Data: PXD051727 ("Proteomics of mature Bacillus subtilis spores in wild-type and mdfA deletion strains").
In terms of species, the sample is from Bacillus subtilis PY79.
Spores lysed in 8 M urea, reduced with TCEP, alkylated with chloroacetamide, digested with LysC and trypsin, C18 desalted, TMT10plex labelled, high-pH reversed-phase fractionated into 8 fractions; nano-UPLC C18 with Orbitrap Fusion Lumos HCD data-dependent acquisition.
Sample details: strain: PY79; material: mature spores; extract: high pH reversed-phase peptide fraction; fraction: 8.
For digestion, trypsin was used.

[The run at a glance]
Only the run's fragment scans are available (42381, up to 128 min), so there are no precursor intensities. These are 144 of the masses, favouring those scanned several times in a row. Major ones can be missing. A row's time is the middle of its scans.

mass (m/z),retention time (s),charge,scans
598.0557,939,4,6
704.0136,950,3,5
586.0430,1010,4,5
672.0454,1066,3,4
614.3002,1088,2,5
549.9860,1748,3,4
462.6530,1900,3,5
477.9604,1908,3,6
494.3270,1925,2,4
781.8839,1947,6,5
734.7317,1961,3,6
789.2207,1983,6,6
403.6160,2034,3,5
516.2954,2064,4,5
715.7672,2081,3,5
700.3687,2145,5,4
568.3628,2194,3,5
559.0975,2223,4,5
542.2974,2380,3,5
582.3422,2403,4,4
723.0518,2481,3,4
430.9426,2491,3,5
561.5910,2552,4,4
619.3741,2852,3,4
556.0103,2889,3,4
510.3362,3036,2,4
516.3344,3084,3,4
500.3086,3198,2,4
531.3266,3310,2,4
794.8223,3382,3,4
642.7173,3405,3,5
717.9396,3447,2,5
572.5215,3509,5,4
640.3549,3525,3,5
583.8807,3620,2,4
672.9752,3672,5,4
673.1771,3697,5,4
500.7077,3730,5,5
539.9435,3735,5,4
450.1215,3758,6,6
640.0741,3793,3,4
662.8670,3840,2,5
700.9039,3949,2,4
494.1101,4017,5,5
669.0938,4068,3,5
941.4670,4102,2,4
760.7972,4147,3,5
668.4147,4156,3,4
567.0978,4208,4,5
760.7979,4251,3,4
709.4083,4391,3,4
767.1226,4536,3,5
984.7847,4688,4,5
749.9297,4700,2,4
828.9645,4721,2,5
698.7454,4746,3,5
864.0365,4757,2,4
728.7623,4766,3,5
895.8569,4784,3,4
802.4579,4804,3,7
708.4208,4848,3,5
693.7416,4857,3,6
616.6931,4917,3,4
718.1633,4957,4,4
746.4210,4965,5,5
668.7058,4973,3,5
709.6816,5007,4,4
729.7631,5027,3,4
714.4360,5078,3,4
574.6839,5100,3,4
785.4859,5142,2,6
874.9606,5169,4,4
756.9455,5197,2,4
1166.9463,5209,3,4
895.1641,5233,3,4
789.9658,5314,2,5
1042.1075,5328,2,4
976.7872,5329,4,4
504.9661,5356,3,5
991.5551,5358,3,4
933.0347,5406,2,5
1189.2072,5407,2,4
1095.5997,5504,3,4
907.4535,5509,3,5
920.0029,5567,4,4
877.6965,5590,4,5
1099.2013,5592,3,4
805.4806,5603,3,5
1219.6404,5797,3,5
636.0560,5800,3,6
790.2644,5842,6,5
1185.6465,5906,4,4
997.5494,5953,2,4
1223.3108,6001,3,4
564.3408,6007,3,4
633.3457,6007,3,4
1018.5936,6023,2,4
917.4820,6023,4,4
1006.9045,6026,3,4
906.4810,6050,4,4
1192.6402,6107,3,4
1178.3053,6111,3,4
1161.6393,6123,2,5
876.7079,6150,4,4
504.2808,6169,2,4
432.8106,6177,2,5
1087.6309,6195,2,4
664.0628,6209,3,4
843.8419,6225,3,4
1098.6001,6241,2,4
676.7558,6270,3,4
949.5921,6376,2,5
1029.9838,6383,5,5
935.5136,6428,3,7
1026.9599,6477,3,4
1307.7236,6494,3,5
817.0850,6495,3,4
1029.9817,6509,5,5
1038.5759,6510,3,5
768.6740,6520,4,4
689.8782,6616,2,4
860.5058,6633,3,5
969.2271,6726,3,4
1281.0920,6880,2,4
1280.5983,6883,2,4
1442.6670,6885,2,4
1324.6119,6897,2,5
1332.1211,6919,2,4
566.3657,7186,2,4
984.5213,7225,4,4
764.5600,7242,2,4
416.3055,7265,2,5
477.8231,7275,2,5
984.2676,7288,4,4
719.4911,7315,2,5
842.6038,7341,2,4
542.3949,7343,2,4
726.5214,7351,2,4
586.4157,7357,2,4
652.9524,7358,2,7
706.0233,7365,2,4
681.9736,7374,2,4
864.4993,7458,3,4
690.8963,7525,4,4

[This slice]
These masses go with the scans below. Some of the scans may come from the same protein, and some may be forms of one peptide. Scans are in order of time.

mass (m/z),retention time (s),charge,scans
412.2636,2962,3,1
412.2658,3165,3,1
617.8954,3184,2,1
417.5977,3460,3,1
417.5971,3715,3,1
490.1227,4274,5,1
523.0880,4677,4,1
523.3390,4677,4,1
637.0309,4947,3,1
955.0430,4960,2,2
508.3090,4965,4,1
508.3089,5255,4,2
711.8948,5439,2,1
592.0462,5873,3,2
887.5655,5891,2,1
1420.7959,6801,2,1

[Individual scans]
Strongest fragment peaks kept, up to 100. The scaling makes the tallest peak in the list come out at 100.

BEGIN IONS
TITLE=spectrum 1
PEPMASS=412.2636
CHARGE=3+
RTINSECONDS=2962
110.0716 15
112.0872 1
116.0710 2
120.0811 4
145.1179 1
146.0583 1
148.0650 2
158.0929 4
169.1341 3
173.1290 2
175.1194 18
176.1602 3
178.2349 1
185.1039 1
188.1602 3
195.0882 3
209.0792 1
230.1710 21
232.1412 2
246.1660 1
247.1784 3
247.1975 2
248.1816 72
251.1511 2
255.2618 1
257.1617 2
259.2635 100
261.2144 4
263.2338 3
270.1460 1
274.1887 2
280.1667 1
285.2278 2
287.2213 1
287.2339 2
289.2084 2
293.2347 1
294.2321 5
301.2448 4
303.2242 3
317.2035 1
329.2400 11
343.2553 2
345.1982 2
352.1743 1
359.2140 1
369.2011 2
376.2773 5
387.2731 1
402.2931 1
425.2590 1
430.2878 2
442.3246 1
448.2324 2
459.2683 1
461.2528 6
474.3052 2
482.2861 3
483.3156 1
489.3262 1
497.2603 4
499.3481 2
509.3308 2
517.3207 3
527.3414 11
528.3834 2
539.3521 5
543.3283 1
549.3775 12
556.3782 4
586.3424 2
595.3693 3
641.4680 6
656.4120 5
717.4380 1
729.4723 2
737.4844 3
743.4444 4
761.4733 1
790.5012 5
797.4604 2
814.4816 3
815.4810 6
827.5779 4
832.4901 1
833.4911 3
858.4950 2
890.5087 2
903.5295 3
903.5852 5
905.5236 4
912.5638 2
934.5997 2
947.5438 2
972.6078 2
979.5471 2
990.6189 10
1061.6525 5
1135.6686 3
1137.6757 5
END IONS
Ions assigned:
| m/z | ion |
|---|---|
| 175.1194 | y1 +R |
| 232.1412 | y2 +G |
| 369.2011 | y3 +H |
| 185.1039 | y3^2 |
| 482.2861 | y4 +L |
| 595.3693 | y5 +I |
| 329.2400 | b1 +[+229.1629]-V |
| 527.3414 | b3 +PT |
| 158.0929 | y1-17 |
| 352.1743 | y3-17 |
| 509.3308 | b3-18 |
| 301.2448 | a1 |
| 499.3481 | a3 |
| 110.0716 | immonium H |
| 112.0872 | immonium R-17 |
| 230.1710 | intact tag |
Best hit: [+229.1629]-VPTLILHGR
Estimated probability: 0.90
Protein: AB hydrolase superfamily protein YisY (yisY, O06734)

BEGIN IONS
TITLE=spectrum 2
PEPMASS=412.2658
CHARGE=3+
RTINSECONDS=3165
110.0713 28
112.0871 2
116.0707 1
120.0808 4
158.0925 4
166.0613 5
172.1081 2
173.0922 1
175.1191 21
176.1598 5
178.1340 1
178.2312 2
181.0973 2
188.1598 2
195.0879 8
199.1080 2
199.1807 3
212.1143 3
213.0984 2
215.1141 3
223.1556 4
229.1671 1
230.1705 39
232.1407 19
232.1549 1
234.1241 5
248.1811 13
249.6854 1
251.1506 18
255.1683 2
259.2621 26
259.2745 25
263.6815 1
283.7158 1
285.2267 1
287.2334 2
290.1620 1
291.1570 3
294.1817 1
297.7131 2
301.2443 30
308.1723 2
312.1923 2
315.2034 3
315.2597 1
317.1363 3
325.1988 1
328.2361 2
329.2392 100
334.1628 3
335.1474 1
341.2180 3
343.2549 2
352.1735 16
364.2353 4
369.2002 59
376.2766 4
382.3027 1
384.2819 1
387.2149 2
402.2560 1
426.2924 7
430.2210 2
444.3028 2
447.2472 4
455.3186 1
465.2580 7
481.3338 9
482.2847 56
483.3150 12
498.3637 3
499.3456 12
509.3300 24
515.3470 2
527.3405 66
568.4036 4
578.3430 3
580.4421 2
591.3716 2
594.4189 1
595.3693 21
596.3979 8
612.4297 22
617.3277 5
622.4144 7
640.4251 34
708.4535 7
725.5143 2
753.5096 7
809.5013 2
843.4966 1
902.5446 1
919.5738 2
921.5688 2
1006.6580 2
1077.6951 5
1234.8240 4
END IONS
Same precursor as scan 1, but 3 min later. Recurring here: scan 1's b1, b3, y1, y2, y3, y4 and y5.
Ions assigned:
| m/z | ion |
|---|---|
| 175.1191 | y1 +R |
| 232.1407 | y2 +G |
| 369.2002 | y3 +H |
| 482.2847 | y4 +L |
| 595.3693 | y5 +I |
| 708.4535 | y6 +L |
| 809.5013 | y7 +T |
| 329.2392 | b1 +[+229.1629]-V |
| 426.2924 | b2 +P |
| 527.3405 | b3 +T |
| 640.4251 | b4 +L |
| 753.5096 | b5 +I |
| 158.0925 | y1-17 |
| 215.1141 | y2-17 |
| 352.1735 | y3-17 |
| 465.2580 | y4-17 |
| 578.3430 | y5-17 |
| 509.3300 | b3-18 |
| 622.4144 | b4-18 |
| 301.2443 | a1 |
| 499.3456 | a3 |
| 612.4297 | a4 |
| 725.5143 | a5 |
| 181.0973 | int(PT-18) |
| 195.0879 | int(HG) |
| 199.1080 | int(PT) |
| 223.1556 | int(LH-28) |
| 251.1506 | int(LH) |
| 294.1817 | int(PTL-18) |
| 308.1723 | int(LHG) |
| 312.1923 | int(PTL) |
| 364.2353 | int(ILH) |
| 110.0713 | immonium H |
| 112.0871 | immonium R-17 |
| 230.1705 | intact tag |
Best hit: [+229.1629]-VPTLILHGR
Estimated probability: 0.99
Protein: AB hydrolase superfamily protein YisY (yisY, O06734)

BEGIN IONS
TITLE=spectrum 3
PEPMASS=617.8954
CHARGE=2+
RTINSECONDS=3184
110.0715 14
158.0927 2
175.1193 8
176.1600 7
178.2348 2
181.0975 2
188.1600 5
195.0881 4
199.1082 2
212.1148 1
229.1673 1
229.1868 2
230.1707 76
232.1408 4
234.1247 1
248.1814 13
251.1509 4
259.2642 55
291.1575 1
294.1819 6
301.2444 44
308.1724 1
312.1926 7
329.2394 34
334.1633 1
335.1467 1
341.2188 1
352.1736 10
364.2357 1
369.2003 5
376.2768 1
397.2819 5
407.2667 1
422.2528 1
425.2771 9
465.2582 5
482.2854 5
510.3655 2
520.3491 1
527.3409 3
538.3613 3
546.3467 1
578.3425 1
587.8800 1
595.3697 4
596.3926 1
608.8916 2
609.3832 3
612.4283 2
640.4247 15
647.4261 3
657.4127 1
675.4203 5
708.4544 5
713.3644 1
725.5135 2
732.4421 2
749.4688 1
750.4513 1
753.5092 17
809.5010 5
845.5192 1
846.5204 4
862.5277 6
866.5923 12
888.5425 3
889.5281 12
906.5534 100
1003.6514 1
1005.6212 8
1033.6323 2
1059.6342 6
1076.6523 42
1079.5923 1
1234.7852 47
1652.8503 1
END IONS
Same neutral mass as scan 2, in a different charge state and at about the same time. The peaks in common include that scan's b5, y1, y2, y3, y4, y5, y6 and y7.
Ions assigned:
| m/z | ion |
|---|---|
| 175.1193 | y1 +R |
| 232.1408 | y2 +G |
| 369.2003 | y3 +H |
| 482.2854 | y4 +L |
| 595.3697 | y5 +I |
| 708.4544 | y6 +L |
| 809.5010 | y7 +T |
| 906.5534 | y8 +P |
| 329.2394 | b1 +[+229.1629]-V |
| 527.3409 | b3 +PT |
| 640.4247 | b4 +L |
| 753.5092 | b5 +I |
| 866.5923 | b6 +L |
| 1003.6514 | b7 +H |
| 158.0927 | y1-17 |
| 352.1736 | y3-17 |
| 465.2582 | y4-17 |
| 578.3425 | y5-17 |
| 888.5425 | y8-18 |
| 889.5281 | y8-17 |
| 301.2444 | a1 |
| 612.4283 | a4 |
| 725.5135 | a5 |
| 608.8916 | precursor-18^2 |
| 609.3832 | precursor-17^2 |
| 1234.7852 | precursor |
| 181.0975 | int(PT-18) |
| 195.0881 | int(HG) |
| 199.1082 | int(PT) |
| 251.1509 | int(LH) |
| 294.1819 | int(PTL-18) |
| 308.1724 | int(LHG) |
| 312.1926 | int(PTL) |
| 364.2357 | int(ILH) |
| 425.2771 | int(PTLI) |
| 538.3613 | int(PTLIL) |
| 675.4203 | int(PTLILH) |
| 110.0715 | immonium H |
| 230.1707 | intact tag |
Best hit: [+229.1629]-VPTLILHGR
Estimated probability: 0.99
Protein: AB hydrolase superfamily protein YisY (yisY, O06734)

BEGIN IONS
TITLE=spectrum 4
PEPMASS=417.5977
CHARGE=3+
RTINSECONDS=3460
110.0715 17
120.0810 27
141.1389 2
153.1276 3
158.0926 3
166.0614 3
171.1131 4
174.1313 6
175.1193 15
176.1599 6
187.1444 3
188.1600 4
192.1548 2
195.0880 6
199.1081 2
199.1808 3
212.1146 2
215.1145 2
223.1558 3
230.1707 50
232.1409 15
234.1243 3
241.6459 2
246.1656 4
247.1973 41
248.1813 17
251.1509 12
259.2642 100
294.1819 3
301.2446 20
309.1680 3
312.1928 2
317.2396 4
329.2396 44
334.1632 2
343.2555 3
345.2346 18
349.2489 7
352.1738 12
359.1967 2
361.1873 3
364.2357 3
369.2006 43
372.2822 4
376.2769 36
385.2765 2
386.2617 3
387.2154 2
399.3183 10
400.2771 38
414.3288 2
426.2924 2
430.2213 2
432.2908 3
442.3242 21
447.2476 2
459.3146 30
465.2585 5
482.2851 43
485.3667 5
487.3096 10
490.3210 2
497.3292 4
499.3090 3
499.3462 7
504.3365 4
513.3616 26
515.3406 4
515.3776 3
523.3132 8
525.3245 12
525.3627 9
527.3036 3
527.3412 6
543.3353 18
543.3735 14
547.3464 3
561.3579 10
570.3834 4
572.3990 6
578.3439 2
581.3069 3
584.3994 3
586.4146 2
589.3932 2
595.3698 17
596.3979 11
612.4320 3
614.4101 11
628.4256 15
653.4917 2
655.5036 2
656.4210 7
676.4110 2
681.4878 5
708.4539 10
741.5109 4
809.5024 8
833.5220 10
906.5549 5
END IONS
Against scan 3, this peptide measures about 16.00 Da heavier. Shared peaks include that scan's b1, y1, y2, y3, y4, y5, y6 and y7. Shifted by that mass: scan 3's b3 to 543.3353, b4 to 656.4210.
Ions assigned:
| m/z | ion |
|---|---|
| 175.1193 | y1 +R |
| 232.1409 | y2 +G |
| 369.2006 | y3 +H |
| 482.2851 | y4 +L |
| 241.6459 | y4^2 |
| 595.3698 | y5 +I |
| 708.4539 | y6 +L |
| 809.5024 | y7 +T |
| 329.2396 | b1 +[+229.1629]-V |
| 543.3353 | b3 +P[+15.9949]T |
| 656.4210 | b4 +L |
| 158.0926 | y1-17 |
| 215.1145 | y2-17 |
| 352.1738 | y3-17 |
| 465.2585 | y4-17 |
| 578.3439 | y5-17 |
| 525.3245 | b3-18 |
| 301.2446 | a1 |
| 515.3406 | a3 |
| 628.4256 | a4 |
| 364.2357 | int(ILH) |
| 110.0715 | immonium H |
| 230.1707 | intact tag |
Best hit: [+229.1629]-VP[+15.9949]TLILHGR
Estimated probability: 0.65
Protein: AB hydrolase superfamily protein YisY (yisY, O06734), if the peptide is right

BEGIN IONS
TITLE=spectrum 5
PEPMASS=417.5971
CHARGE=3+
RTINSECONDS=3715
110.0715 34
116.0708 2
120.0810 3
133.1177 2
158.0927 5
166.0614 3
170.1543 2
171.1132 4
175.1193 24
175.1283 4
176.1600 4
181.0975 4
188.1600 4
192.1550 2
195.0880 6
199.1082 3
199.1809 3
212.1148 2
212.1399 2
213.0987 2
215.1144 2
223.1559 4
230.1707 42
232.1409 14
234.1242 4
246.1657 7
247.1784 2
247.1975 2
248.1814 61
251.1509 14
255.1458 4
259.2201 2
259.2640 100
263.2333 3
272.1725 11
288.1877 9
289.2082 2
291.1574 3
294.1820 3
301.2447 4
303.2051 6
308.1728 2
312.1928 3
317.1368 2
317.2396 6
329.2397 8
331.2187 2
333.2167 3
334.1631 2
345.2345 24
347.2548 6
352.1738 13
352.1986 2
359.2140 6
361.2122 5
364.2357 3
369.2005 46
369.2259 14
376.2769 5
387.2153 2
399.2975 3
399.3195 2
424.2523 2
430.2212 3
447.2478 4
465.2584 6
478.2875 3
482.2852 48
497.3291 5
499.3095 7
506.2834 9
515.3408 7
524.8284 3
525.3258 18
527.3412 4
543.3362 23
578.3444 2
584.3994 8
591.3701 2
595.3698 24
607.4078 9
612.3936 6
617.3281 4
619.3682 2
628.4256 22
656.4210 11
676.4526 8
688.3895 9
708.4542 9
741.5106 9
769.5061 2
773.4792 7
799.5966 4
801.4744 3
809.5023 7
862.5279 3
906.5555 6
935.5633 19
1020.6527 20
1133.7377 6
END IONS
Ions assigned:
| m/z | ion |
|---|---|
| 175.1193 | y1 +R |
| 232.1409 | y2 +G |
| 369.2005 | y3 +H |
| 482.2852 | y4 +L |
| 595.3698 | y5 +I |
| 708.4542 | y6 +L |
| 809.5023 | y7 +T |
| 329.2397 | b1 +[+229.1629]-V |
| 543.3362 | b3 +P[+15.9949]T |
| 656.4210 | b4 +L |
| 769.5061 | b5 +I |
| 158.0927 | y1-17 |
| 215.1144 | y2-17 |
| 352.1738 | y3-17 |
| 465.2584 | y4-17 |
| 578.3444 | y5-17 |
| 525.3258 | b3-18 |
| 301.2447 | a1 |
| 515.3408 | a3 |
| 628.4256 | a4 |
| 741.5106 | a5 |
| 308.1728 | int(LHG) |
| 364.2357 | int(ILH) |
| 110.0715 | immonium H |
| 230.1707 | intact tag |
Best hit: [+229.1629]-VP[+15.9949]TLILHGR
Estimated probability: 0.30
Protein: AB hydrolase superfamily protein YisY (yisY, O06734), if the peptide is right

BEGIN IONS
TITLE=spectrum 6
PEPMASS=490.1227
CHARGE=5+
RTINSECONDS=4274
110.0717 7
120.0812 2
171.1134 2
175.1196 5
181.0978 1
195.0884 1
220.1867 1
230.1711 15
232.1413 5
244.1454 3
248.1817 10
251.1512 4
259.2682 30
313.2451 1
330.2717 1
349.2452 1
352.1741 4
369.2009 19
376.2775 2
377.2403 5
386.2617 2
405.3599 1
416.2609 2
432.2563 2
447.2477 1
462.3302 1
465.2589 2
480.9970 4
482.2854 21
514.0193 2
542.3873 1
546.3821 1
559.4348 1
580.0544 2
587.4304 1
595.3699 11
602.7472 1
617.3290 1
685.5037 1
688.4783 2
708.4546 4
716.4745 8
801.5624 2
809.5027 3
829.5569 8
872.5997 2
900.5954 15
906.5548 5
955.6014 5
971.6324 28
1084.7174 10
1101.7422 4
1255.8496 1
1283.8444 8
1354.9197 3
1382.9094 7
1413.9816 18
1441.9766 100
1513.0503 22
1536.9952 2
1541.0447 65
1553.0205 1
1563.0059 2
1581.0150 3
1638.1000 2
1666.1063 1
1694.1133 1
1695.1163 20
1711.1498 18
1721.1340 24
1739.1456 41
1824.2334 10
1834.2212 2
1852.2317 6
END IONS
Compared with scan 3, the neutral mass is about 1211.80 Da heavier. Recurring here: that scan's y1, y2, y3, y4, y5, y6, y7 and y8. Shifted by that mass: scan 3's b1 to 1541.0447 (b8 here), b3 to 1739.1456 (b10 here), b4 to 1852.2317 (b11 here).
Ions assigned:
| m/z | ion |
|---|---|
| 175.1196 | y1 +R |
| 232.1413 | y2 +G |
| 369.2009 | y3 +H |
| 482.2854 | y4 +L |
| 595.3699 | y5 +I |
| 708.4546 | y6 +L |
| 809.5027 | y7 +T |
| 906.5548 | y8 +P |
| 587.4304 | b1 +[+229.1629]-K[+229.1629] |
| 716.4745 | b2 +E |
| 829.5569 | b3 +L |
| 900.5954 | b4 +A |
| 971.6324 | b5 +A |
| 1084.7174 | b6 +I |
| 1441.9766 | b7 +K[+229.1629] |
| 1541.0447 | b8 +V |
| 1638.1000 | b9 +P |
| 1739.1456 | b10 +T |
| 1852.2317 | b11 +L |
| 352.1741 | y3-17 |
| 465.2589 | y4-17 |
| 1721.1340 | b10-18 |
| 1834.2212 | b11-18 |
| 559.4348 | a1 |
| 688.4783 | a2 |
| 801.5624 | a3 |
| 872.5997 | a4 |
| 1413.9816 | a7 |
| 1513.0503 | a8 |
| 1711.1498 | a10 |
| 1824.2334 | a11 |
| 195.0884 | int(HG) |
| 251.1512 | int(LH) |
| 542.3873 | int(AIK[+229.1629]) |
| 110.0717 | immonium H |
| 230.1711 | intact tag |
Best hit: [+229.1629]-K[+229.1629]ELAAIK[+229.1629]VPTLILHGR
Estimated probability: 0.99
Protein: AB hydrolase superfamily protein YisY (yisY, O06734)

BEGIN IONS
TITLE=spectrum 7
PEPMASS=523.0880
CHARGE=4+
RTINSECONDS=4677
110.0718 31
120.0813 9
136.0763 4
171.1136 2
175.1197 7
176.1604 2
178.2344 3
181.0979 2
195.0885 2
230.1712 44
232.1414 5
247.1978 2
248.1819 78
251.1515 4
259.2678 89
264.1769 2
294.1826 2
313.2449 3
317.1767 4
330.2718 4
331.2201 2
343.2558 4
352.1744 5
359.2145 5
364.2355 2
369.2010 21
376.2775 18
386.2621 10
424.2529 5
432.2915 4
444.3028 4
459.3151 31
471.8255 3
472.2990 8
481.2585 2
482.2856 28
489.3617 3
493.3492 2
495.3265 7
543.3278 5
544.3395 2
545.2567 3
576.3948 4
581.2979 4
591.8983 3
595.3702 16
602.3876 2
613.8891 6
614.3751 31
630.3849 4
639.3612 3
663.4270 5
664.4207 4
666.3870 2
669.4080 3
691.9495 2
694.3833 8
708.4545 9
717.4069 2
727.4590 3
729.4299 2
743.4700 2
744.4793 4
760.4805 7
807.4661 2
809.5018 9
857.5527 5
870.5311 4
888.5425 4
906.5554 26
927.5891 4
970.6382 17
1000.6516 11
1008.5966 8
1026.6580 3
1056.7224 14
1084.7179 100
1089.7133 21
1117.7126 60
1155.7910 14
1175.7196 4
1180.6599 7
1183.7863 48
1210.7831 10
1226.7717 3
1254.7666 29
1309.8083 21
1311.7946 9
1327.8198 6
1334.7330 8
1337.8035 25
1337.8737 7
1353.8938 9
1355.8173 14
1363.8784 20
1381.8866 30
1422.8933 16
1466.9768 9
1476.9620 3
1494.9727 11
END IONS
Compared with scan 6, this peptide measures about 357.25 Da lighter. Recurring here: that scan's y1, y2, y3, y4, y5, y6, y7 and y8. Moved by the same mass: scan 6's b2 to 359.2145 (b1 here), b3 to 472.2990 (b2 here), b5 to 614.3751 (b4 here), b6 to 727.4590 (b5 here), b7 to 1084.7179 (b6 here).
Ions assigned:
| m/z | ion |
|---|---|
| 175.1197 | y1 +R |
| 232.1414 | y2 +G |
| 369.2010 | y3 +H |
| 482.2856 | y4 +L |
| 595.3702 | y5 +I |
| 708.4545 | y6 +L |
| 809.5018 | y7 +T |
| 906.5554 | y8 +P |
| 359.2145 | b1 +[+229.1629]-E |
| 472.2990 | b2 +L |
| 614.3751 | b4 +AA |
| 727.4590 | b5 +I |
| 1084.7179 | b6 +K[+229.1629] |
| 1183.7863 | b7 +V |
| 1381.8866 | b9 +PT |
| 1494.9727 | b10 +L |
| 352.1744 | y3-17 |
| 888.5425 | y8-18 |
| 857.5527 | y14-17^2 |
| 1363.8784 | b9-18 |
| 1476.9620 | b10-18 |
| 331.2201 | a1 |
| 444.3028 | a2 |
| 1056.7224 | a6 |
| 1155.7910 | a7 |
| 1353.8938 | a9 |
| 1466.9768 | a10 |
| 364.2355 | int(ILH) |
| 110.0718 | immonium H |
| 230.1712 | intact tag |
Best hit: [+229.1629]-ELAAIK[+229.1629]VPTLILHGR
Estimated probability: 0.99
Protein: AB hydrolase superfamily protein YisY (yisY, O06734)

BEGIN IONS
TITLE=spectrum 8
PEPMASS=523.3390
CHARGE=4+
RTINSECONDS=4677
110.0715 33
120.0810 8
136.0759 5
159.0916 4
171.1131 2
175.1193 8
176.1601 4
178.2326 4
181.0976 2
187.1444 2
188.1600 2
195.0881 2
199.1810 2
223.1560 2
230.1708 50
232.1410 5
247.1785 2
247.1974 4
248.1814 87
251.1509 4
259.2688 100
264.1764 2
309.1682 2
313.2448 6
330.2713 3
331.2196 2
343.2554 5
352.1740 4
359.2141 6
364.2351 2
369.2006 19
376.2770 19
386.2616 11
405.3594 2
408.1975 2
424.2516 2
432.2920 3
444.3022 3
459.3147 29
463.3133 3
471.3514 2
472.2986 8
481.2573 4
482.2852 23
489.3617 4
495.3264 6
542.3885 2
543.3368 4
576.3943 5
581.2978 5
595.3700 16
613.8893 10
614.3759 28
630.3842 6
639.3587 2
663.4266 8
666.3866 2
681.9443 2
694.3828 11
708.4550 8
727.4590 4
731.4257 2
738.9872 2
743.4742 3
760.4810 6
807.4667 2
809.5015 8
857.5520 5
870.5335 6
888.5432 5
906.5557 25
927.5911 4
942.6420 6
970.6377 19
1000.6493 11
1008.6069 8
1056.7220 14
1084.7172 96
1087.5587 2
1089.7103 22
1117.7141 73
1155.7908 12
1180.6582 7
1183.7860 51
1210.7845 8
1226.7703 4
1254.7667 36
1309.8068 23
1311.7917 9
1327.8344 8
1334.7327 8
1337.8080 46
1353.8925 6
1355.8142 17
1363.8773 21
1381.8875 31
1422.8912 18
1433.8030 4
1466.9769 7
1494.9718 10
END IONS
Ions assigned:
| m/z | ion |
|---|---|
| 175.1193 | y1 +R |
| 232.1410 | y2 +G |
| 369.2006 | y3 +H |
| 482.2852 | y4 +L |
| 595.3700 | y5 +I |
| 708.4550 | y6 +L |
| 809.5015 | y7 +T |
| 906.5557 | y8 +P |
| 681.9443 | y10^2 +K[+229.1629]V |
| 359.2141 | b1 +[+229.1629]-E |
| 472.2986 | b2 +L |
| 543.3368 | b3 +A |
| 614.3759 | b4 +A |
| 727.4590 | b5 +I |
| 1084.7172 | b6 +K[+229.1629] |
| 1183.7860 | b7 +V |
| 1381.8875 | b9 +PT |
| 1494.9718 | b10 +L |
| 352.1740 | y3-17 |
| 888.5432 | y8-18 |
| 857.5520 | y14-17^2 |
| 1363.8773 | b9-18 |
| 738.9872 | b10-18^2 |
| 331.2196 | a1 |
| 444.3022 | a2 |
| 1056.7220 | a6 |
| 1155.7908 | a7 |
| 1353.8925 | a9 |
| 1466.9769 | a10 |
| 364.2351 | int(ILH) |
| 542.3885 | int(AIK[+229.1629]) |
| 110.0715 | immonium H |
| 230.1708 | intact tag |
Best hit: [+229.1629]-ELAAIK[+229.1629]VPTLILHGR at M+1
Estimated probability: 0.99
Protein: AB hydrolase superfamily protein YisY (yisY, O06734)

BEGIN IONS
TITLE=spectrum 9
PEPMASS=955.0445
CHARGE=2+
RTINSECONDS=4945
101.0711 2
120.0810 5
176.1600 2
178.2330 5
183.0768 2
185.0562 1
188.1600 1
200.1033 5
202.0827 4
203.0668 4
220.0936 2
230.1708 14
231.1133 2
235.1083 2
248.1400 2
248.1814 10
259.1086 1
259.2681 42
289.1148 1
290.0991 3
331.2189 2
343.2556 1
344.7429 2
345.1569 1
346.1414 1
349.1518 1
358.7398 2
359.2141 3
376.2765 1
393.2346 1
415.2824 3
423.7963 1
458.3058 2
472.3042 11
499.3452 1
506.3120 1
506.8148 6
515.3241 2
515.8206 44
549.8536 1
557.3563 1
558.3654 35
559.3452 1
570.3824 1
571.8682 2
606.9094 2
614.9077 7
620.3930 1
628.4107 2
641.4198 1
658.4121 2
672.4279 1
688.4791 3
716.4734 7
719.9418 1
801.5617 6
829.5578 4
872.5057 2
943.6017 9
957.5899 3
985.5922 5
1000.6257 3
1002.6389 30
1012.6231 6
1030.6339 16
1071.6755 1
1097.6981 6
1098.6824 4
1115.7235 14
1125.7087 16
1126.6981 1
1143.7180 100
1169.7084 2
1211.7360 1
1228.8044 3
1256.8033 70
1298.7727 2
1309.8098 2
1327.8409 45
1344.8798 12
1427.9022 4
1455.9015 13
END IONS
Ions assigned:
| m/z | ion |
|---|---|
| 220.0936 | y2 +NS |
| 359.2141 | b1 +[+229.1629]-E |
| 716.4734 | b2 +K[+229.1629] |
| 829.5578 | b3 +I |
| 943.6017 | b4 +N |
| 1030.6339 | b5 +S |
| 1143.7180 | b6 +L |
| 1256.8033 | b7 +I |
| 1327.8409 | b8 +A |
| 1455.9015 | b9 +Q |
| 202.0827 | y2-18 |
| 203.0668 | y2-17 |
| 289.1148 | y3-18 |
| 290.0991 | y3-17 |
| 1012.6231 | b5-18 |
| 1125.7087 | b6-18 |
| 1126.6981 | b6-17 |
| 620.3930 | b7-17^2 |
| 719.9418 | b9-17^2 |
| 331.2189 | a1 |
| 688.4791 | a2 |
| 801.5617 | a3 |
| 1002.6389 | a5 |
| 1115.7235 | a6 |
| 1228.8044 | a7 |
| 1427.9022 | a9 |
| 200.1033 | int(AQ) |
| 235.1083 | int(FS) |
| 349.1518 | int(FSN) |
| 672.4279 | int(K[+229.1629]INS) |
| 101.0711 | immonium Q |
| 120.0810 | immonium F |
| 230.1708 | intact tag |
Best hit: [+229.1629]-EK[+229.1629]INSLIAQFSNS
Estimated probability: 0.99
Protein: AB hydrolase superfamily protein YisY (yisY, O06734)

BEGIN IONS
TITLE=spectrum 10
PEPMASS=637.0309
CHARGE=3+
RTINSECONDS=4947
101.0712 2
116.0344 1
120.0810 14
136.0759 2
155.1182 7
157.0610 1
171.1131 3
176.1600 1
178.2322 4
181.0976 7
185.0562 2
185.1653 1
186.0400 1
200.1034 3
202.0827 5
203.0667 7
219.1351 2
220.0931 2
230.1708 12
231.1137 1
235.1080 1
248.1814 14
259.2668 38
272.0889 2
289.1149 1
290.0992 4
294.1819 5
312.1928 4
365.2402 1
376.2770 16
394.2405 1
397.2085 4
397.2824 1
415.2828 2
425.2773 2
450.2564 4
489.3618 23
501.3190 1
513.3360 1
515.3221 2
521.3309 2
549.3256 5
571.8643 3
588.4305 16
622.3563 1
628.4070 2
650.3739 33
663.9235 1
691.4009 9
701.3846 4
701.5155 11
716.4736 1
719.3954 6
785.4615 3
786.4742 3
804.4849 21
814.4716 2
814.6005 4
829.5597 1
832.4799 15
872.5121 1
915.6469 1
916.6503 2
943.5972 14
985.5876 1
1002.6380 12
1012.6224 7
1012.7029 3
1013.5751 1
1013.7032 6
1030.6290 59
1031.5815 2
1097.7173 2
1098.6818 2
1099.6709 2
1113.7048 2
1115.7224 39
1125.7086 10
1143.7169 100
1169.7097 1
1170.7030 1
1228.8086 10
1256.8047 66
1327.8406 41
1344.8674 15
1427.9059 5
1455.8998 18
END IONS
The same neutral mass as scan 9, in a different charge state and at about the same time. Shared peaks include scan 9's b3, b4, b5, b6, b7, b8, b9 and y2.
Ions assigned:
| m/z | ion |
|---|---|
| 220.0931 | y2 +NS |
| 716.4736 | b2 +[+229.1629]-EK[+229.1629] |
| 829.5597 | b3 +I |
| 415.2828 | b3^2 |
| 943.5972 | b4 +N |
| 1030.6290 | b5 +S |
| 1143.7169 | b6 +L |
| 1256.8047 | b7 +I |
| 1327.8406 | b8 +A |
| 1455.8998 | b9 +Q |
| 202.0827 | y2-18 |
| 203.0667 | y2-17 |
| 289.1149 | y3-18 |
| 290.0992 | y3-17 |
| 1012.6224 | b5-18 |
| 1125.7086 | b6-18 |
| 1002.6380 | a5 |
| 1115.7224 | a6 |
| 1228.8086 | a7 |
| 1427.9059 | a9 |
| 200.1034 | int(AQ) |
| 235.1080 | int(FS) |
| 101.0712 | immonium Q |
| 120.0810 | immonium F |
| 230.1708 | intact tag |
Best hit: [+229.1629]-EK[+229.1629]INSLIAQFSNS
Estimated probability: 0.99
Protein: AB hydrolase superfamily protein YisY (yisY, O06734)

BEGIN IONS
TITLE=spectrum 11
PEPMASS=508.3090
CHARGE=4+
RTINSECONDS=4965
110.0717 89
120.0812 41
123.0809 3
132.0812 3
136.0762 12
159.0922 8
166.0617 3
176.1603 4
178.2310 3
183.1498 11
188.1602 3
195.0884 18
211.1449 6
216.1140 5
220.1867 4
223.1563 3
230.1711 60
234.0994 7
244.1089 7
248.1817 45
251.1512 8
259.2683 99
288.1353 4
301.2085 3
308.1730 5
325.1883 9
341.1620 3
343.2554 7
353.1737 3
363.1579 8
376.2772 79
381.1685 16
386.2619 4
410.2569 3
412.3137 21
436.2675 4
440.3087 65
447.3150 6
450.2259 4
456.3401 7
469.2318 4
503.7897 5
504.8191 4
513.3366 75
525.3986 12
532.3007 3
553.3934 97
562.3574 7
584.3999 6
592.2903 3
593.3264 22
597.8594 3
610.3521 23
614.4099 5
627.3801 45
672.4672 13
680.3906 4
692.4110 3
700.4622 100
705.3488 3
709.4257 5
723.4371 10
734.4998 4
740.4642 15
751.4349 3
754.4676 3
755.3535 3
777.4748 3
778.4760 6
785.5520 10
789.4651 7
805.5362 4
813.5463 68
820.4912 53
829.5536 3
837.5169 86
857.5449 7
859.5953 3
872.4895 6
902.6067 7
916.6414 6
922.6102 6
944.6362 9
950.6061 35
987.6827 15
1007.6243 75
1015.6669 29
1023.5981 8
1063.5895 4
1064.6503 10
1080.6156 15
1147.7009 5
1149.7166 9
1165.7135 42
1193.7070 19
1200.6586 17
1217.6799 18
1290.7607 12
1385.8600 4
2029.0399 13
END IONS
Ions assigned:
| m/z | ion |
|---|---|
| 376.2772 | y1 +K[+229.1629] |
| 513.3366 | y2 +H |
| 627.3801 | y3 +N |
| 740.4642 | y4 +L |
| 837.5169 | y5 +P |
| 1023.5981 | y6 +W |
| 1080.6156 | y7 +G |
| 1217.6799 | y8 +H |
| 440.3087 | b2 +[+229.1629]-PI |
| 553.3934 | b3 +I |
| 700.4622 | b4 +F |
| 813.5463 | b5 +L |
| 950.6061 | b6 +H |
| 1007.6243 | b7 +G |
| 1193.7070 | b8 +W |
| 1290.7607 | b9 +P |
| 610.3521 | y3-17 |
| 723.4371 | y4-17 |
| 820.4912 | y5-17 |
| 503.7897 | y6-17^2 |
| 1063.5895 | y7-17 |
| 532.3007 | y7-17^2 |
| 1200.6586 | y8-17 |
| 412.3137 | a2 |
| 525.3986 | a3 |
| 672.4672 | a4 |
| 785.5520 | a5 |
| 922.6102 | a6 |
| 1165.7135 | a8 |
| 183.1498 | int(PL-28) |
| 195.0884 | int(HG) |
| 211.1449 | int(PL) |
| 216.1140 | int(GW-28) |
| 223.1563 | int(LH-28) |
| 244.1089 | int(GW) |
| 251.1512 | int(LH) |
| 308.1730 | int(LHG) |
| 325.1883 | int(PLN) |
| 341.1620 | int(GWP) |
| 381.1685 | int(HGW) |
| 110.0717 | immonium H |
| 120.0812 | immonium F |
| 159.0922 | immonium W |
| 230.1711 | intact tag |
Best hit: [+229.1629]-PIIFLHGWPLNHK[+229.1629]
Estimated probability: 0.99
Protein: AB hydrolase superfamily protein YisY (yisY, O06734)

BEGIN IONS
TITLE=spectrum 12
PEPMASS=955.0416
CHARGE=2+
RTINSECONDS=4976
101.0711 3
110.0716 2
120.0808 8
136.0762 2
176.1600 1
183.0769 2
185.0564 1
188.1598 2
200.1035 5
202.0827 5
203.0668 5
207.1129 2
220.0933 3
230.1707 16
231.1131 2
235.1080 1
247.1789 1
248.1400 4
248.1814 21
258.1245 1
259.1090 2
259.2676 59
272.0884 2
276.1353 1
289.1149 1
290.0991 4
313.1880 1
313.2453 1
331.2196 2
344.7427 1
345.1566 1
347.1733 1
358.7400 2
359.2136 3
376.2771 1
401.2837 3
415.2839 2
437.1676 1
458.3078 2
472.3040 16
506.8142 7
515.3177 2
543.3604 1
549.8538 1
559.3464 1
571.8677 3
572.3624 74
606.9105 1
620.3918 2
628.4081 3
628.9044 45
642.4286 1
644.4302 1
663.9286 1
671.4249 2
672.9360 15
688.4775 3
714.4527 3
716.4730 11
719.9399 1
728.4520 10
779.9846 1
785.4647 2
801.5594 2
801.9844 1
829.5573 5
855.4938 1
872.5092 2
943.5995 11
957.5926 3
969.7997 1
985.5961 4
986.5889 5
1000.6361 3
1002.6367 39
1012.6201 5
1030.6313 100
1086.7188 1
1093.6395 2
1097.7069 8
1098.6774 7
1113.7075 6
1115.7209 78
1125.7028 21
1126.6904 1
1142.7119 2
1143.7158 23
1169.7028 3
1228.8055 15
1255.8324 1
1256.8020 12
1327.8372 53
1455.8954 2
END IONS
The same neutral mass as scan 10, in a different charge state and at about the same time. The peaks in common include scan 10's b3, b4, b5, b6, b7, b8, b9 and y2.
Ions assigned:
| m/z | ion |
|---|---|
| 220.0933 | y2 +NS |
| 359.2136 | b1 +[+229.1629]-E |
| 716.4730 | b2 +K[+229.1629] |
| 829.5573 | b3 +I |
| 943.5995 | b4 +N |
| 1030.6313 | b5 +S |
| 1143.7158 | b6 +L |
| 572.3624 | b6^2 |
| 1256.8020 | b7 +I |
| 628.9044 | b7^2 |
| 1327.8372 | b8 +A |
| 1455.8954 | b9 +Q |
| 728.4520 | b9^2 |
| 801.9844 | b10^2 +F |
| 202.0827 | y2-18 |
| 203.0668 | y2-17 |
| 289.1149 | y3-18 |
| 290.0991 | y3-17 |
| 437.1676 | y4-17 |
| 1012.6201 | b5-18 |
| 1125.7028 | b6-18 |
| 1126.6904 | b6-17 |
| 620.3918 | b7-17^2 |
| 719.9399 | b9-17^2 |
| 331.2196 | a1 |
| 688.4775 | a2 |
| 801.5594 | a3 |
| 1002.6367 | a5 |
| 1115.7209 | a6 |
| 1228.8055 | a7 |
| 200.1035 | int(AQ) |
| 207.1129 | int(FS-28) |
| 235.1080 | int(FS) |
| 248.1400 | int(QF-28) |
| 276.1353 | int(QF) |
| 313.1880 | int(IAQ) |
| 347.1733 | int(AQF) |
| 101.0711 | immonium Q |
| 120.0808 | immonium F |
| 230.1707 | intact tag |
Best hit: [+229.1629]-EK[+229.1629]INSLIAQFSNS
Estimated probability: 0.99
Protein: AB hydrolase superfamily protein YisY (yisY, O06734)

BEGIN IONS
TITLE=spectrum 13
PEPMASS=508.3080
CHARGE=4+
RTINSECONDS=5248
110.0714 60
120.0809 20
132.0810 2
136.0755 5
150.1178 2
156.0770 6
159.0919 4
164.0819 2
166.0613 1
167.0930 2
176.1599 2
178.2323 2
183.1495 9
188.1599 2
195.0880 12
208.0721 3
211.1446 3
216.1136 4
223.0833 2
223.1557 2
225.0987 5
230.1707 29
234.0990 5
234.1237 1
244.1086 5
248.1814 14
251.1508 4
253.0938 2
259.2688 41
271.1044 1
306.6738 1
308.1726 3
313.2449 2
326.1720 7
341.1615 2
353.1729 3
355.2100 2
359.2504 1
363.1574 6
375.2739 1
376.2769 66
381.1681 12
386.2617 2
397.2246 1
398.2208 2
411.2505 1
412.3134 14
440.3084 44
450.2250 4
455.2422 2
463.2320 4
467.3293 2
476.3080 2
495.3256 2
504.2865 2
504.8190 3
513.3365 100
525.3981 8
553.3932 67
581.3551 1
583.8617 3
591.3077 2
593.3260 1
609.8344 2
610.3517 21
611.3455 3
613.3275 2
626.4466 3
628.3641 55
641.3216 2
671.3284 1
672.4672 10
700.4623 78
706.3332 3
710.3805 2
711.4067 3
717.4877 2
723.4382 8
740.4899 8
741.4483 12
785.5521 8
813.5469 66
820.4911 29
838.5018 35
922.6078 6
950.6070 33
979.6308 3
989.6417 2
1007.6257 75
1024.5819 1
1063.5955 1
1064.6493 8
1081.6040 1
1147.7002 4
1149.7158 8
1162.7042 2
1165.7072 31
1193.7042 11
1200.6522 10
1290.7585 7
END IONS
Same precursor as scan 11, but 5 min later. Shared peaks include scan 11's b4, b5, b6, b7, b8, b9, y1 and y2.
Ions assigned:
| m/z | ion |
|---|---|
| 376.2769 | y1 +K[+229.1629] |
| 513.3365 | y2 +H |
| 440.3084 | b2 +[+229.1629]-PI |
| 553.3932 | b3 +I |
| 700.4623 | b4 +F |
| 813.5469 | b5 +L |
| 950.6070 | b6 +H |
| 1007.6257 | b7 +G |
| 1193.7042 | b8 +W |
| 1290.7585 | b9 +P |
| 359.2504 | y1-17 |
| 495.3256 | y2-18 |
| 610.3517 | y3-17 |
| 723.4382 | y4-17 |
| 820.4911 | y5-17 |
| 1063.5955 | y7-17 |
| 1200.6522 | y8-17 |
| 412.3134 | a2 |
| 525.3981 | a3 |
| 672.4672 | a4 |
| 785.5521 | a5 |
| 922.6078 | a6 |
| 979.6308 | a7 |
| 1165.7072 | a8 |
| 167.0930 | int(HG-28) |
| 183.1495 | int(PL-28) |
| 195.0880 | int(HG) |
| 211.1446 | int(PL) |
| 216.1136 | int(GW-28) |
| 223.1557 | int(LH-28) |
| 244.1086 | int(GW) |
| 251.1508 | int(LH) |
| 308.1726 | int(LHG) |
| 341.1615 | int(GWP) |
| 381.1681 | int(HGW) |
| 397.2246 | int(WPL) |
| 398.2208 | int(FLH) |
| 455.2422 | int(FLHG) |
| 110.0714 | immonium H |
| 120.0809 | immonium F |
| 159.0919 | immonium W |
| 230.1707 | intact tag |
Best hit: [+229.1629]-PIIFLHGWPLNHK[+229.1629]
Estimated probability: 0.99
Protein: AB hydrolase superfamily protein YisY (yisY, O06734)

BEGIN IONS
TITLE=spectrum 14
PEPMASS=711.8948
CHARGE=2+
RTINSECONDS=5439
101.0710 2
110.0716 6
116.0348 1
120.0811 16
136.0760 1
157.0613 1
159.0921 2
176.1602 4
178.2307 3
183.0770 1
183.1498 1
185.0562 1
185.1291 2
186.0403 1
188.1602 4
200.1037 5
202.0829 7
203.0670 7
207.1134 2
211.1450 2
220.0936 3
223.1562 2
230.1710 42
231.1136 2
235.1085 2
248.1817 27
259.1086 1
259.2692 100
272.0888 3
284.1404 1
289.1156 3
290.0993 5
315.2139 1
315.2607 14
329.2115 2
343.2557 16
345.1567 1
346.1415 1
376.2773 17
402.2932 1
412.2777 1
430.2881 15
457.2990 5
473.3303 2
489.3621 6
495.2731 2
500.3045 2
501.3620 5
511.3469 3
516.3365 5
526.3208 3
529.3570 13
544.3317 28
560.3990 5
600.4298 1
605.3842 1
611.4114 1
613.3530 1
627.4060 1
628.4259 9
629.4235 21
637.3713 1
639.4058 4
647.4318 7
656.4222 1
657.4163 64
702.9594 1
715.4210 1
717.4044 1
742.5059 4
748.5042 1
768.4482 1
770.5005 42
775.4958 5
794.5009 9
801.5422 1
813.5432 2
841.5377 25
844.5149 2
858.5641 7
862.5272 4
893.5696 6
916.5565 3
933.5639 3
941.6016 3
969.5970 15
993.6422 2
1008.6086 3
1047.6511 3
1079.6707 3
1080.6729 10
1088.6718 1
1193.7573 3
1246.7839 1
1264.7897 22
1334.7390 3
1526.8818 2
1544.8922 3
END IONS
Against scan 12, the neutral mass is about 486.29 Da lighter. Recurring here: that scan's y2. Shifted by that mass: that scan's b3 to 343.2557 (b1 here), b4 to 457.2990 (b2 here), b5 to 544.3317 (b3 here), b6 to 657.4163 (b4 here), b7 to 770.5005 (b5 here).
Ions assigned:
| m/z | ion |
|---|---|
| 220.0936 | y2 +NS |
| 343.2557 | b1 +[+229.1629]-I |
| 457.2990 | b2 +N |
| 544.3317 | b3 +S |
| 657.4163 | b4 +L |
| 770.5005 | b5 +I |
| 841.5377 | b6 +A |
| 969.5970 | b7 +Q |
| 202.0829 | y2-18 |
| 203.0670 | y2-17 |
| 289.1156 | y3-18 |
| 290.0993 | y3-17 |
| 526.3208 | b3-18 |
| 639.4058 | b4-18 |
| 315.2607 | a1 |
| 516.3365 | a3 |
| 629.4235 | a4 |
| 742.5059 | a5 |
| 813.5432 | a6 |
| 941.6016 | a7 |
| 101.0710 | immonium Q |
| 120.0811 | immonium F |
| 230.1710 | intact tag |
Best hit: [+229.1629]-INSLIAQFSNS
Estimated probability: 0.99
Protein: AB hydrolase superfamily protein YisY (yisY, O06734)
Further peaks fit a co-eluting peptide: [+229.1629]-ISVVFSALK[+229.1629]/2 at m/z 711.46, with y1 376.2773, b2 430.2881, y2 489.3621, b3 529.3570, y3 560.3990, b4 628.4259, y4 647.4318, b5 775.4958, y5 794.5009, b6 862.5272, y6 893.5696, b7 933.5639, y8 1079.6707

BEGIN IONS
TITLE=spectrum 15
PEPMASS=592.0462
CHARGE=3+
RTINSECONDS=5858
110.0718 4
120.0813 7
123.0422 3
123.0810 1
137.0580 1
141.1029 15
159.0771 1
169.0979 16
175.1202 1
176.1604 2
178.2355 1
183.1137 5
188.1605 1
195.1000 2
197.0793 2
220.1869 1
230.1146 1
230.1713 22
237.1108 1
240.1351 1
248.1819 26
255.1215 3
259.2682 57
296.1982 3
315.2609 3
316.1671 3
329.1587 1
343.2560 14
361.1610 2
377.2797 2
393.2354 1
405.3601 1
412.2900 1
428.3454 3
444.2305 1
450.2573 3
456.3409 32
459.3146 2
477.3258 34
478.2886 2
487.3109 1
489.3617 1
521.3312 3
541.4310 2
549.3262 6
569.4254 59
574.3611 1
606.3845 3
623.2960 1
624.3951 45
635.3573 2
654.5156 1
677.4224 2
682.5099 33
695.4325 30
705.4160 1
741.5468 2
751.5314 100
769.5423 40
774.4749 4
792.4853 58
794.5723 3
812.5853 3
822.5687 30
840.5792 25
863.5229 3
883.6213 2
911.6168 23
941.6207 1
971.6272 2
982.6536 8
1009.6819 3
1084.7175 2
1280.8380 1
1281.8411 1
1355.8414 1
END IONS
Ions assigned:
| m/z | ion |
|---|---|
| 477.3258 | y2 +TK[+229.1629] |
| 624.3951 | y3 +F |
| 695.4325 | y4 +A |
| 792.4853 | y5 +P |
| 863.5229 | y6 +A |
| 343.2560 | b1 +[+229.1629]-L |
| 456.3409 | b2 +I |
| 569.4254 | b3 +L |
| 682.5099 | b4 +L |
| 769.5423 | b5 +S |
| 840.5792 | b6 +A |
| 911.6168 | b7 +A |
| 982.6536 | b8 +A |
| 459.3146 | y2-18 |
| 606.3845 | y3-18 |
| 677.4224 | y4-18 |
| 774.4749 | y5-18 |
| 751.5314 | b5-18 |
| 822.5687 | b6-18 |
| 315.2609 | a1 |
| 428.3454 | a2 |
| 541.4310 | a3 |
| 654.5156 | a4 |
| 741.5468 | a5 |
| 812.5853 | a6 |
| 883.6213 | a7 |
| 141.1029 | int(AP-28) |
| 159.0771 | int(SA) |
| 169.0979 | int(AP) |
| 230.1146 | int(SAA) |
| 240.1351 | int(AAP) |
| 316.1671 | int(PAF) |
| 120.0813 | immonium F |
| 230.1713 | intact tag |
Best hit: [+229.1629]-LILLSAAAPAFTK[+229.1629]
Estimated probability: 0.99
Protein: AB hydrolase superfamily protein YisY (yisY, O06734)

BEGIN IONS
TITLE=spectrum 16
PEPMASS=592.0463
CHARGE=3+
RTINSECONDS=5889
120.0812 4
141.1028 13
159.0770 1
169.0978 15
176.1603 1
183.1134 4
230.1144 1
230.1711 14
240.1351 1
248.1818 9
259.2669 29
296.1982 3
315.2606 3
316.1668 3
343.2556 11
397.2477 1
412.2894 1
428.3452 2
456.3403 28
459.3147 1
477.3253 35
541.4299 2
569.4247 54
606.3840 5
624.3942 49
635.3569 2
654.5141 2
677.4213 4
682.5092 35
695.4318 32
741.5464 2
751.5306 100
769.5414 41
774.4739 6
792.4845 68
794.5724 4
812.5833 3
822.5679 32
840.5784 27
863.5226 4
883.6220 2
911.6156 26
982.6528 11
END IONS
The same precursor as scan 15. The peaks in common include that scan's b6, b7, b8, y2, y3, y4, y5 and y6.
Ions assigned:
| m/z | ion |
|---|---|
| 477.3253 | y2 +TK[+229.1629] |
| 624.3942 | y3 +F |
| 695.4318 | y4 +A |
| 792.4845 | y5 +P |
| 863.5226 | y6 +A |
| 343.2556 | b1 +[+229.1629]-L |
| 456.3403 | b2 +I |
| 569.4247 | b3 +L |
| 682.5092 | b4 +L |
| 769.5414 | b5 +S |
| 840.5784 | b6 +A |
| 911.6156 | b7 +A |
| 982.6528 | b8 +A |
| 459.3147 | y2-18 |
| 606.3840 | y3-18 |
| 677.4213 | y4-18 |
| 774.4739 | y5-18 |
| 751.5306 | b5-18 |
| 822.5679 | b6-18 |
| 315.2606 | a1 |
| 428.3452 | a2 |
| 541.4299 | a3 |
| 654.5141 | a4 |
| 741.5464 | a5 |
| 812.5833 | a6 |
| 883.6220 | a7 |
| 141.1028 | int(AP-28) |
| 159.0770 | int(SA) |
| 169.0978 | int(AP) |
| 230.1144 | int(SAA) |
| 240.1351 | int(AAP) |
| 316.1668 | int(PAF) |
| 120.0812 | immonium F |
| 230.1711 | intact tag |
Best hit: [+229.1629]-LILLSAAAPAFTK[+229.1629]
Estimated probability: 0.99
Protein: AB hydrolase superfamily protein YisY (yisY, O06734)

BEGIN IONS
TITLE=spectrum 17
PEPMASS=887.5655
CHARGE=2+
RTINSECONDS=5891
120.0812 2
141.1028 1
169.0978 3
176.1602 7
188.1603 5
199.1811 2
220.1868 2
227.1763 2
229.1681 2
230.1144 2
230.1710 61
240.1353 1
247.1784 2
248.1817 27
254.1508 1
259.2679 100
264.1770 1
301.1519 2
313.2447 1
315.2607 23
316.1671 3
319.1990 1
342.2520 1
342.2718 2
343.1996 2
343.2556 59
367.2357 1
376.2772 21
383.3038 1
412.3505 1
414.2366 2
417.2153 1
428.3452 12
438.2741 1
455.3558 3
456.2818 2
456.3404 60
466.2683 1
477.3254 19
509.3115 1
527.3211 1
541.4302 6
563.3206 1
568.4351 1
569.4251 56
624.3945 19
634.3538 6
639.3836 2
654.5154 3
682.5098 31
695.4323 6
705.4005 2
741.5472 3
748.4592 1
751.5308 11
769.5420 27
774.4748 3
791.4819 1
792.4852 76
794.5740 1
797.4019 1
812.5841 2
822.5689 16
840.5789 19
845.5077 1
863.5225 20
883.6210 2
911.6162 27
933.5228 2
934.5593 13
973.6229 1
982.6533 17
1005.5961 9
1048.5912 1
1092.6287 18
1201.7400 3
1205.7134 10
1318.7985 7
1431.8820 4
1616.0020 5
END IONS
The same neutral mass as scan 15, at another charge. Recurring here: scan 15's b6, b7, b8, y2, y3, y4, y5 and y6.
Ions assigned:
| m/z | ion |
|---|---|
| 376.2772 | y1 +K[+229.1629] |
| 477.3254 | y2 +T |
| 624.3945 | y3 +F |
| 695.4323 | y4 +A |
| 792.4852 | y5 +P |
| 863.5225 | y6 +A |
| 934.5593 | y7 +A |
| 1005.5961 | y8 +A |
| 1092.6287 | y9 +S |
| 1205.7134 | y10 +L |
| 1318.7985 | y11 +L |
| 1431.8820 | y12 +I |
| 343.2556 | b1 +[+229.1629]-L |
| 456.3404 | b2 +I |
| 569.4251 | b3 +L |
| 682.5098 | b4 +L |
| 769.5420 | b5 +S |
| 840.5789 | b6 +A |
| 911.6162 | b7 +A |
| 982.6533 | b8 +A |
| 774.4748 | y5-18 |
| 845.5077 | y6-18 |
| 751.5308 | b5-18 |
| 822.5689 | b6-18 |
| 315.2607 | a1 |
| 428.3452 | a2 |
| 541.4302 | a3 |
| 654.5154 | a4 |
| 741.5472 | a5 |
| 812.5841 | a6 |
| 883.6210 | a7 |
| 141.1028 | int(AP-28) |
| 169.0978 | int(AP) |
| 199.1811 | int(IL-28) |
| 227.1763 | int(IL) |
| 230.1144 | int(SAA) |
| 240.1353 | int(AAP) |
| 301.1519 | int(SAAA) |
| 316.1671 | int(PAF) |
| 343.1996 | int(LSAA) |
| 417.2153 | int(PAFT) |
| 120.0812 | immonium F |
| 230.1710 | intact tag |
Best hit: [+229.1629]-LILLSAAAPAFTK[+229.1629]
Estimated probability: 0.99
Protein: AB hydrolase superfamily protein YisY (yisY, O06734)

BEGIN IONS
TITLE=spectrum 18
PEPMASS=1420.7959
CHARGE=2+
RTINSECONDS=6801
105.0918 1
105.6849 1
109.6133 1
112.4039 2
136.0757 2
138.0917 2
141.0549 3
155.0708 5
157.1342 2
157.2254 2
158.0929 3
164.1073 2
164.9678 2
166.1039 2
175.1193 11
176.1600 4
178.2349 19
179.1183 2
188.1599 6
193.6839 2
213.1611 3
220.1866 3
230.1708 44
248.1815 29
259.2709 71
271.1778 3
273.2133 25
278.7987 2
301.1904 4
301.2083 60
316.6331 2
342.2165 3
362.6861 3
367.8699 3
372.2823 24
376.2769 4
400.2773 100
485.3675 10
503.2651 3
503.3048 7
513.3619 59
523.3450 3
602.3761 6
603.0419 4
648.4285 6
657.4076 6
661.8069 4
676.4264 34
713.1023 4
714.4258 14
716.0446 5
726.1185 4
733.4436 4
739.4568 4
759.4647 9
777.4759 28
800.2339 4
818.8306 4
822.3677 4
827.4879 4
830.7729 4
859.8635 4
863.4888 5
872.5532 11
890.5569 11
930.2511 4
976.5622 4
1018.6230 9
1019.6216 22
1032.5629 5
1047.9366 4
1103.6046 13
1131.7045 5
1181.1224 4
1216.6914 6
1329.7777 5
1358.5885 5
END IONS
Ions assigned:
| m/z | ion |
|---|---|
| 175.1193 | y1 +R |
| 657.4076 | y7 |
| 301.2083 | b1 +[+229.1629]-A |
| 400.2773 | b2 +V |
| 513.3619 | b3 +I |
| 676.4264 | b4 +Y |
| 777.4759 | b5 +T |
| 890.5569 | b6 +L |
| 1018.6230 | b7 +Q |
| 1131.7045 | b8 +L |
| 158.0929 | y1-17 |
| 271.1778 | y2-17 |
| 342.2165 | y3-17 |
| 759.4647 | b5-18 |
| 872.5532 | b6-18 |
| 273.2133 | a1 |
| 372.2823 | a2 |
| 485.3675 | a3 |
| 648.4285 | a4 |
| 213.1611 | int(VI) |
| 136.0757 | immonium Y |
| 230.1708 | intact tag |
| 1019.6216 | b7 iso1 |
Best hit: [+229.1629]-AVIYTLQLENAILAGFSM[+15.9949]GGAIAIR at M+3
Estimated probability: 0.85
Protein: AB hydrolase superfamily protein YisY (yisY, O06734)

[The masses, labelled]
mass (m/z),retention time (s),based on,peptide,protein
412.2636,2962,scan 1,[+229.1629]-VPTLILHGR,yisY
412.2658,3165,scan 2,[+229.1629]-VPTLILHGR,yisY
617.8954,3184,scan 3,[+229.1629]-VPTLILHGR,yisY
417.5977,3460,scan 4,[+229.1629]-VP[+15.9949]TLILHGR (uncertain),"yisY, if the peptide is right"
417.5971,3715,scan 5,[+229.1629]-VP[+15.9949]TLILHGR (only a guess),"yisY, if the peptide is right"
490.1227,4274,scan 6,[+229.1629]-K[+229.1629]ELAAIK[+229.1629]VPTLILHGR,yisY
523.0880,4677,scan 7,[+229.1629]-ELAAIK[+229.1629]VPTLILHGR,yisY
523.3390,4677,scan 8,[+229.1629]-ELAAIK[+229.1629]VPTLILHGR at M+1,yisY
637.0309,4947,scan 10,[+229.1629]-EK[+229.1629]INSLIAQFSNS,yisY
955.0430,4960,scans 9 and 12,[+229.1629]-EK[+229.1629]INSLIAQFSNS,yisY
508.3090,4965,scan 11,[+229.1629]-PIIFLHGWPLNHK[+229.1629],yisY
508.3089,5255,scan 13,[+229.1629]-PIIFLHGWPLNHK[+229.1629],yisY
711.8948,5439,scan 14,[+229.1629]-INSLIAQFSNS,yisY
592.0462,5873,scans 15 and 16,[+229.1629]-LILLSAAAPAFTK[+229.1629],yisY
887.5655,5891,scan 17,[+229.1629]-LILLSAAAPAFTK[+229.1629],yisY
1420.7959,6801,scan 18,[+229.1629]-AVIYTLQLENAILAGFSM[+15.9949]GGAIAIR at M+3,yisY

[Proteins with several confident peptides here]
- Scans 1, 2, 3, 6, 7, 8, 9, 10, 11, 12, 13, 14, 15, 16, 17 and 18: 8 peptides of AB hydrolase superfamily protein YisY (yisY, O06734). These scans cover residues 23-35, 80-104, 117-129, 203-218 and 256-268 of its 268 residues. Scans 4 and 5 may belong here too.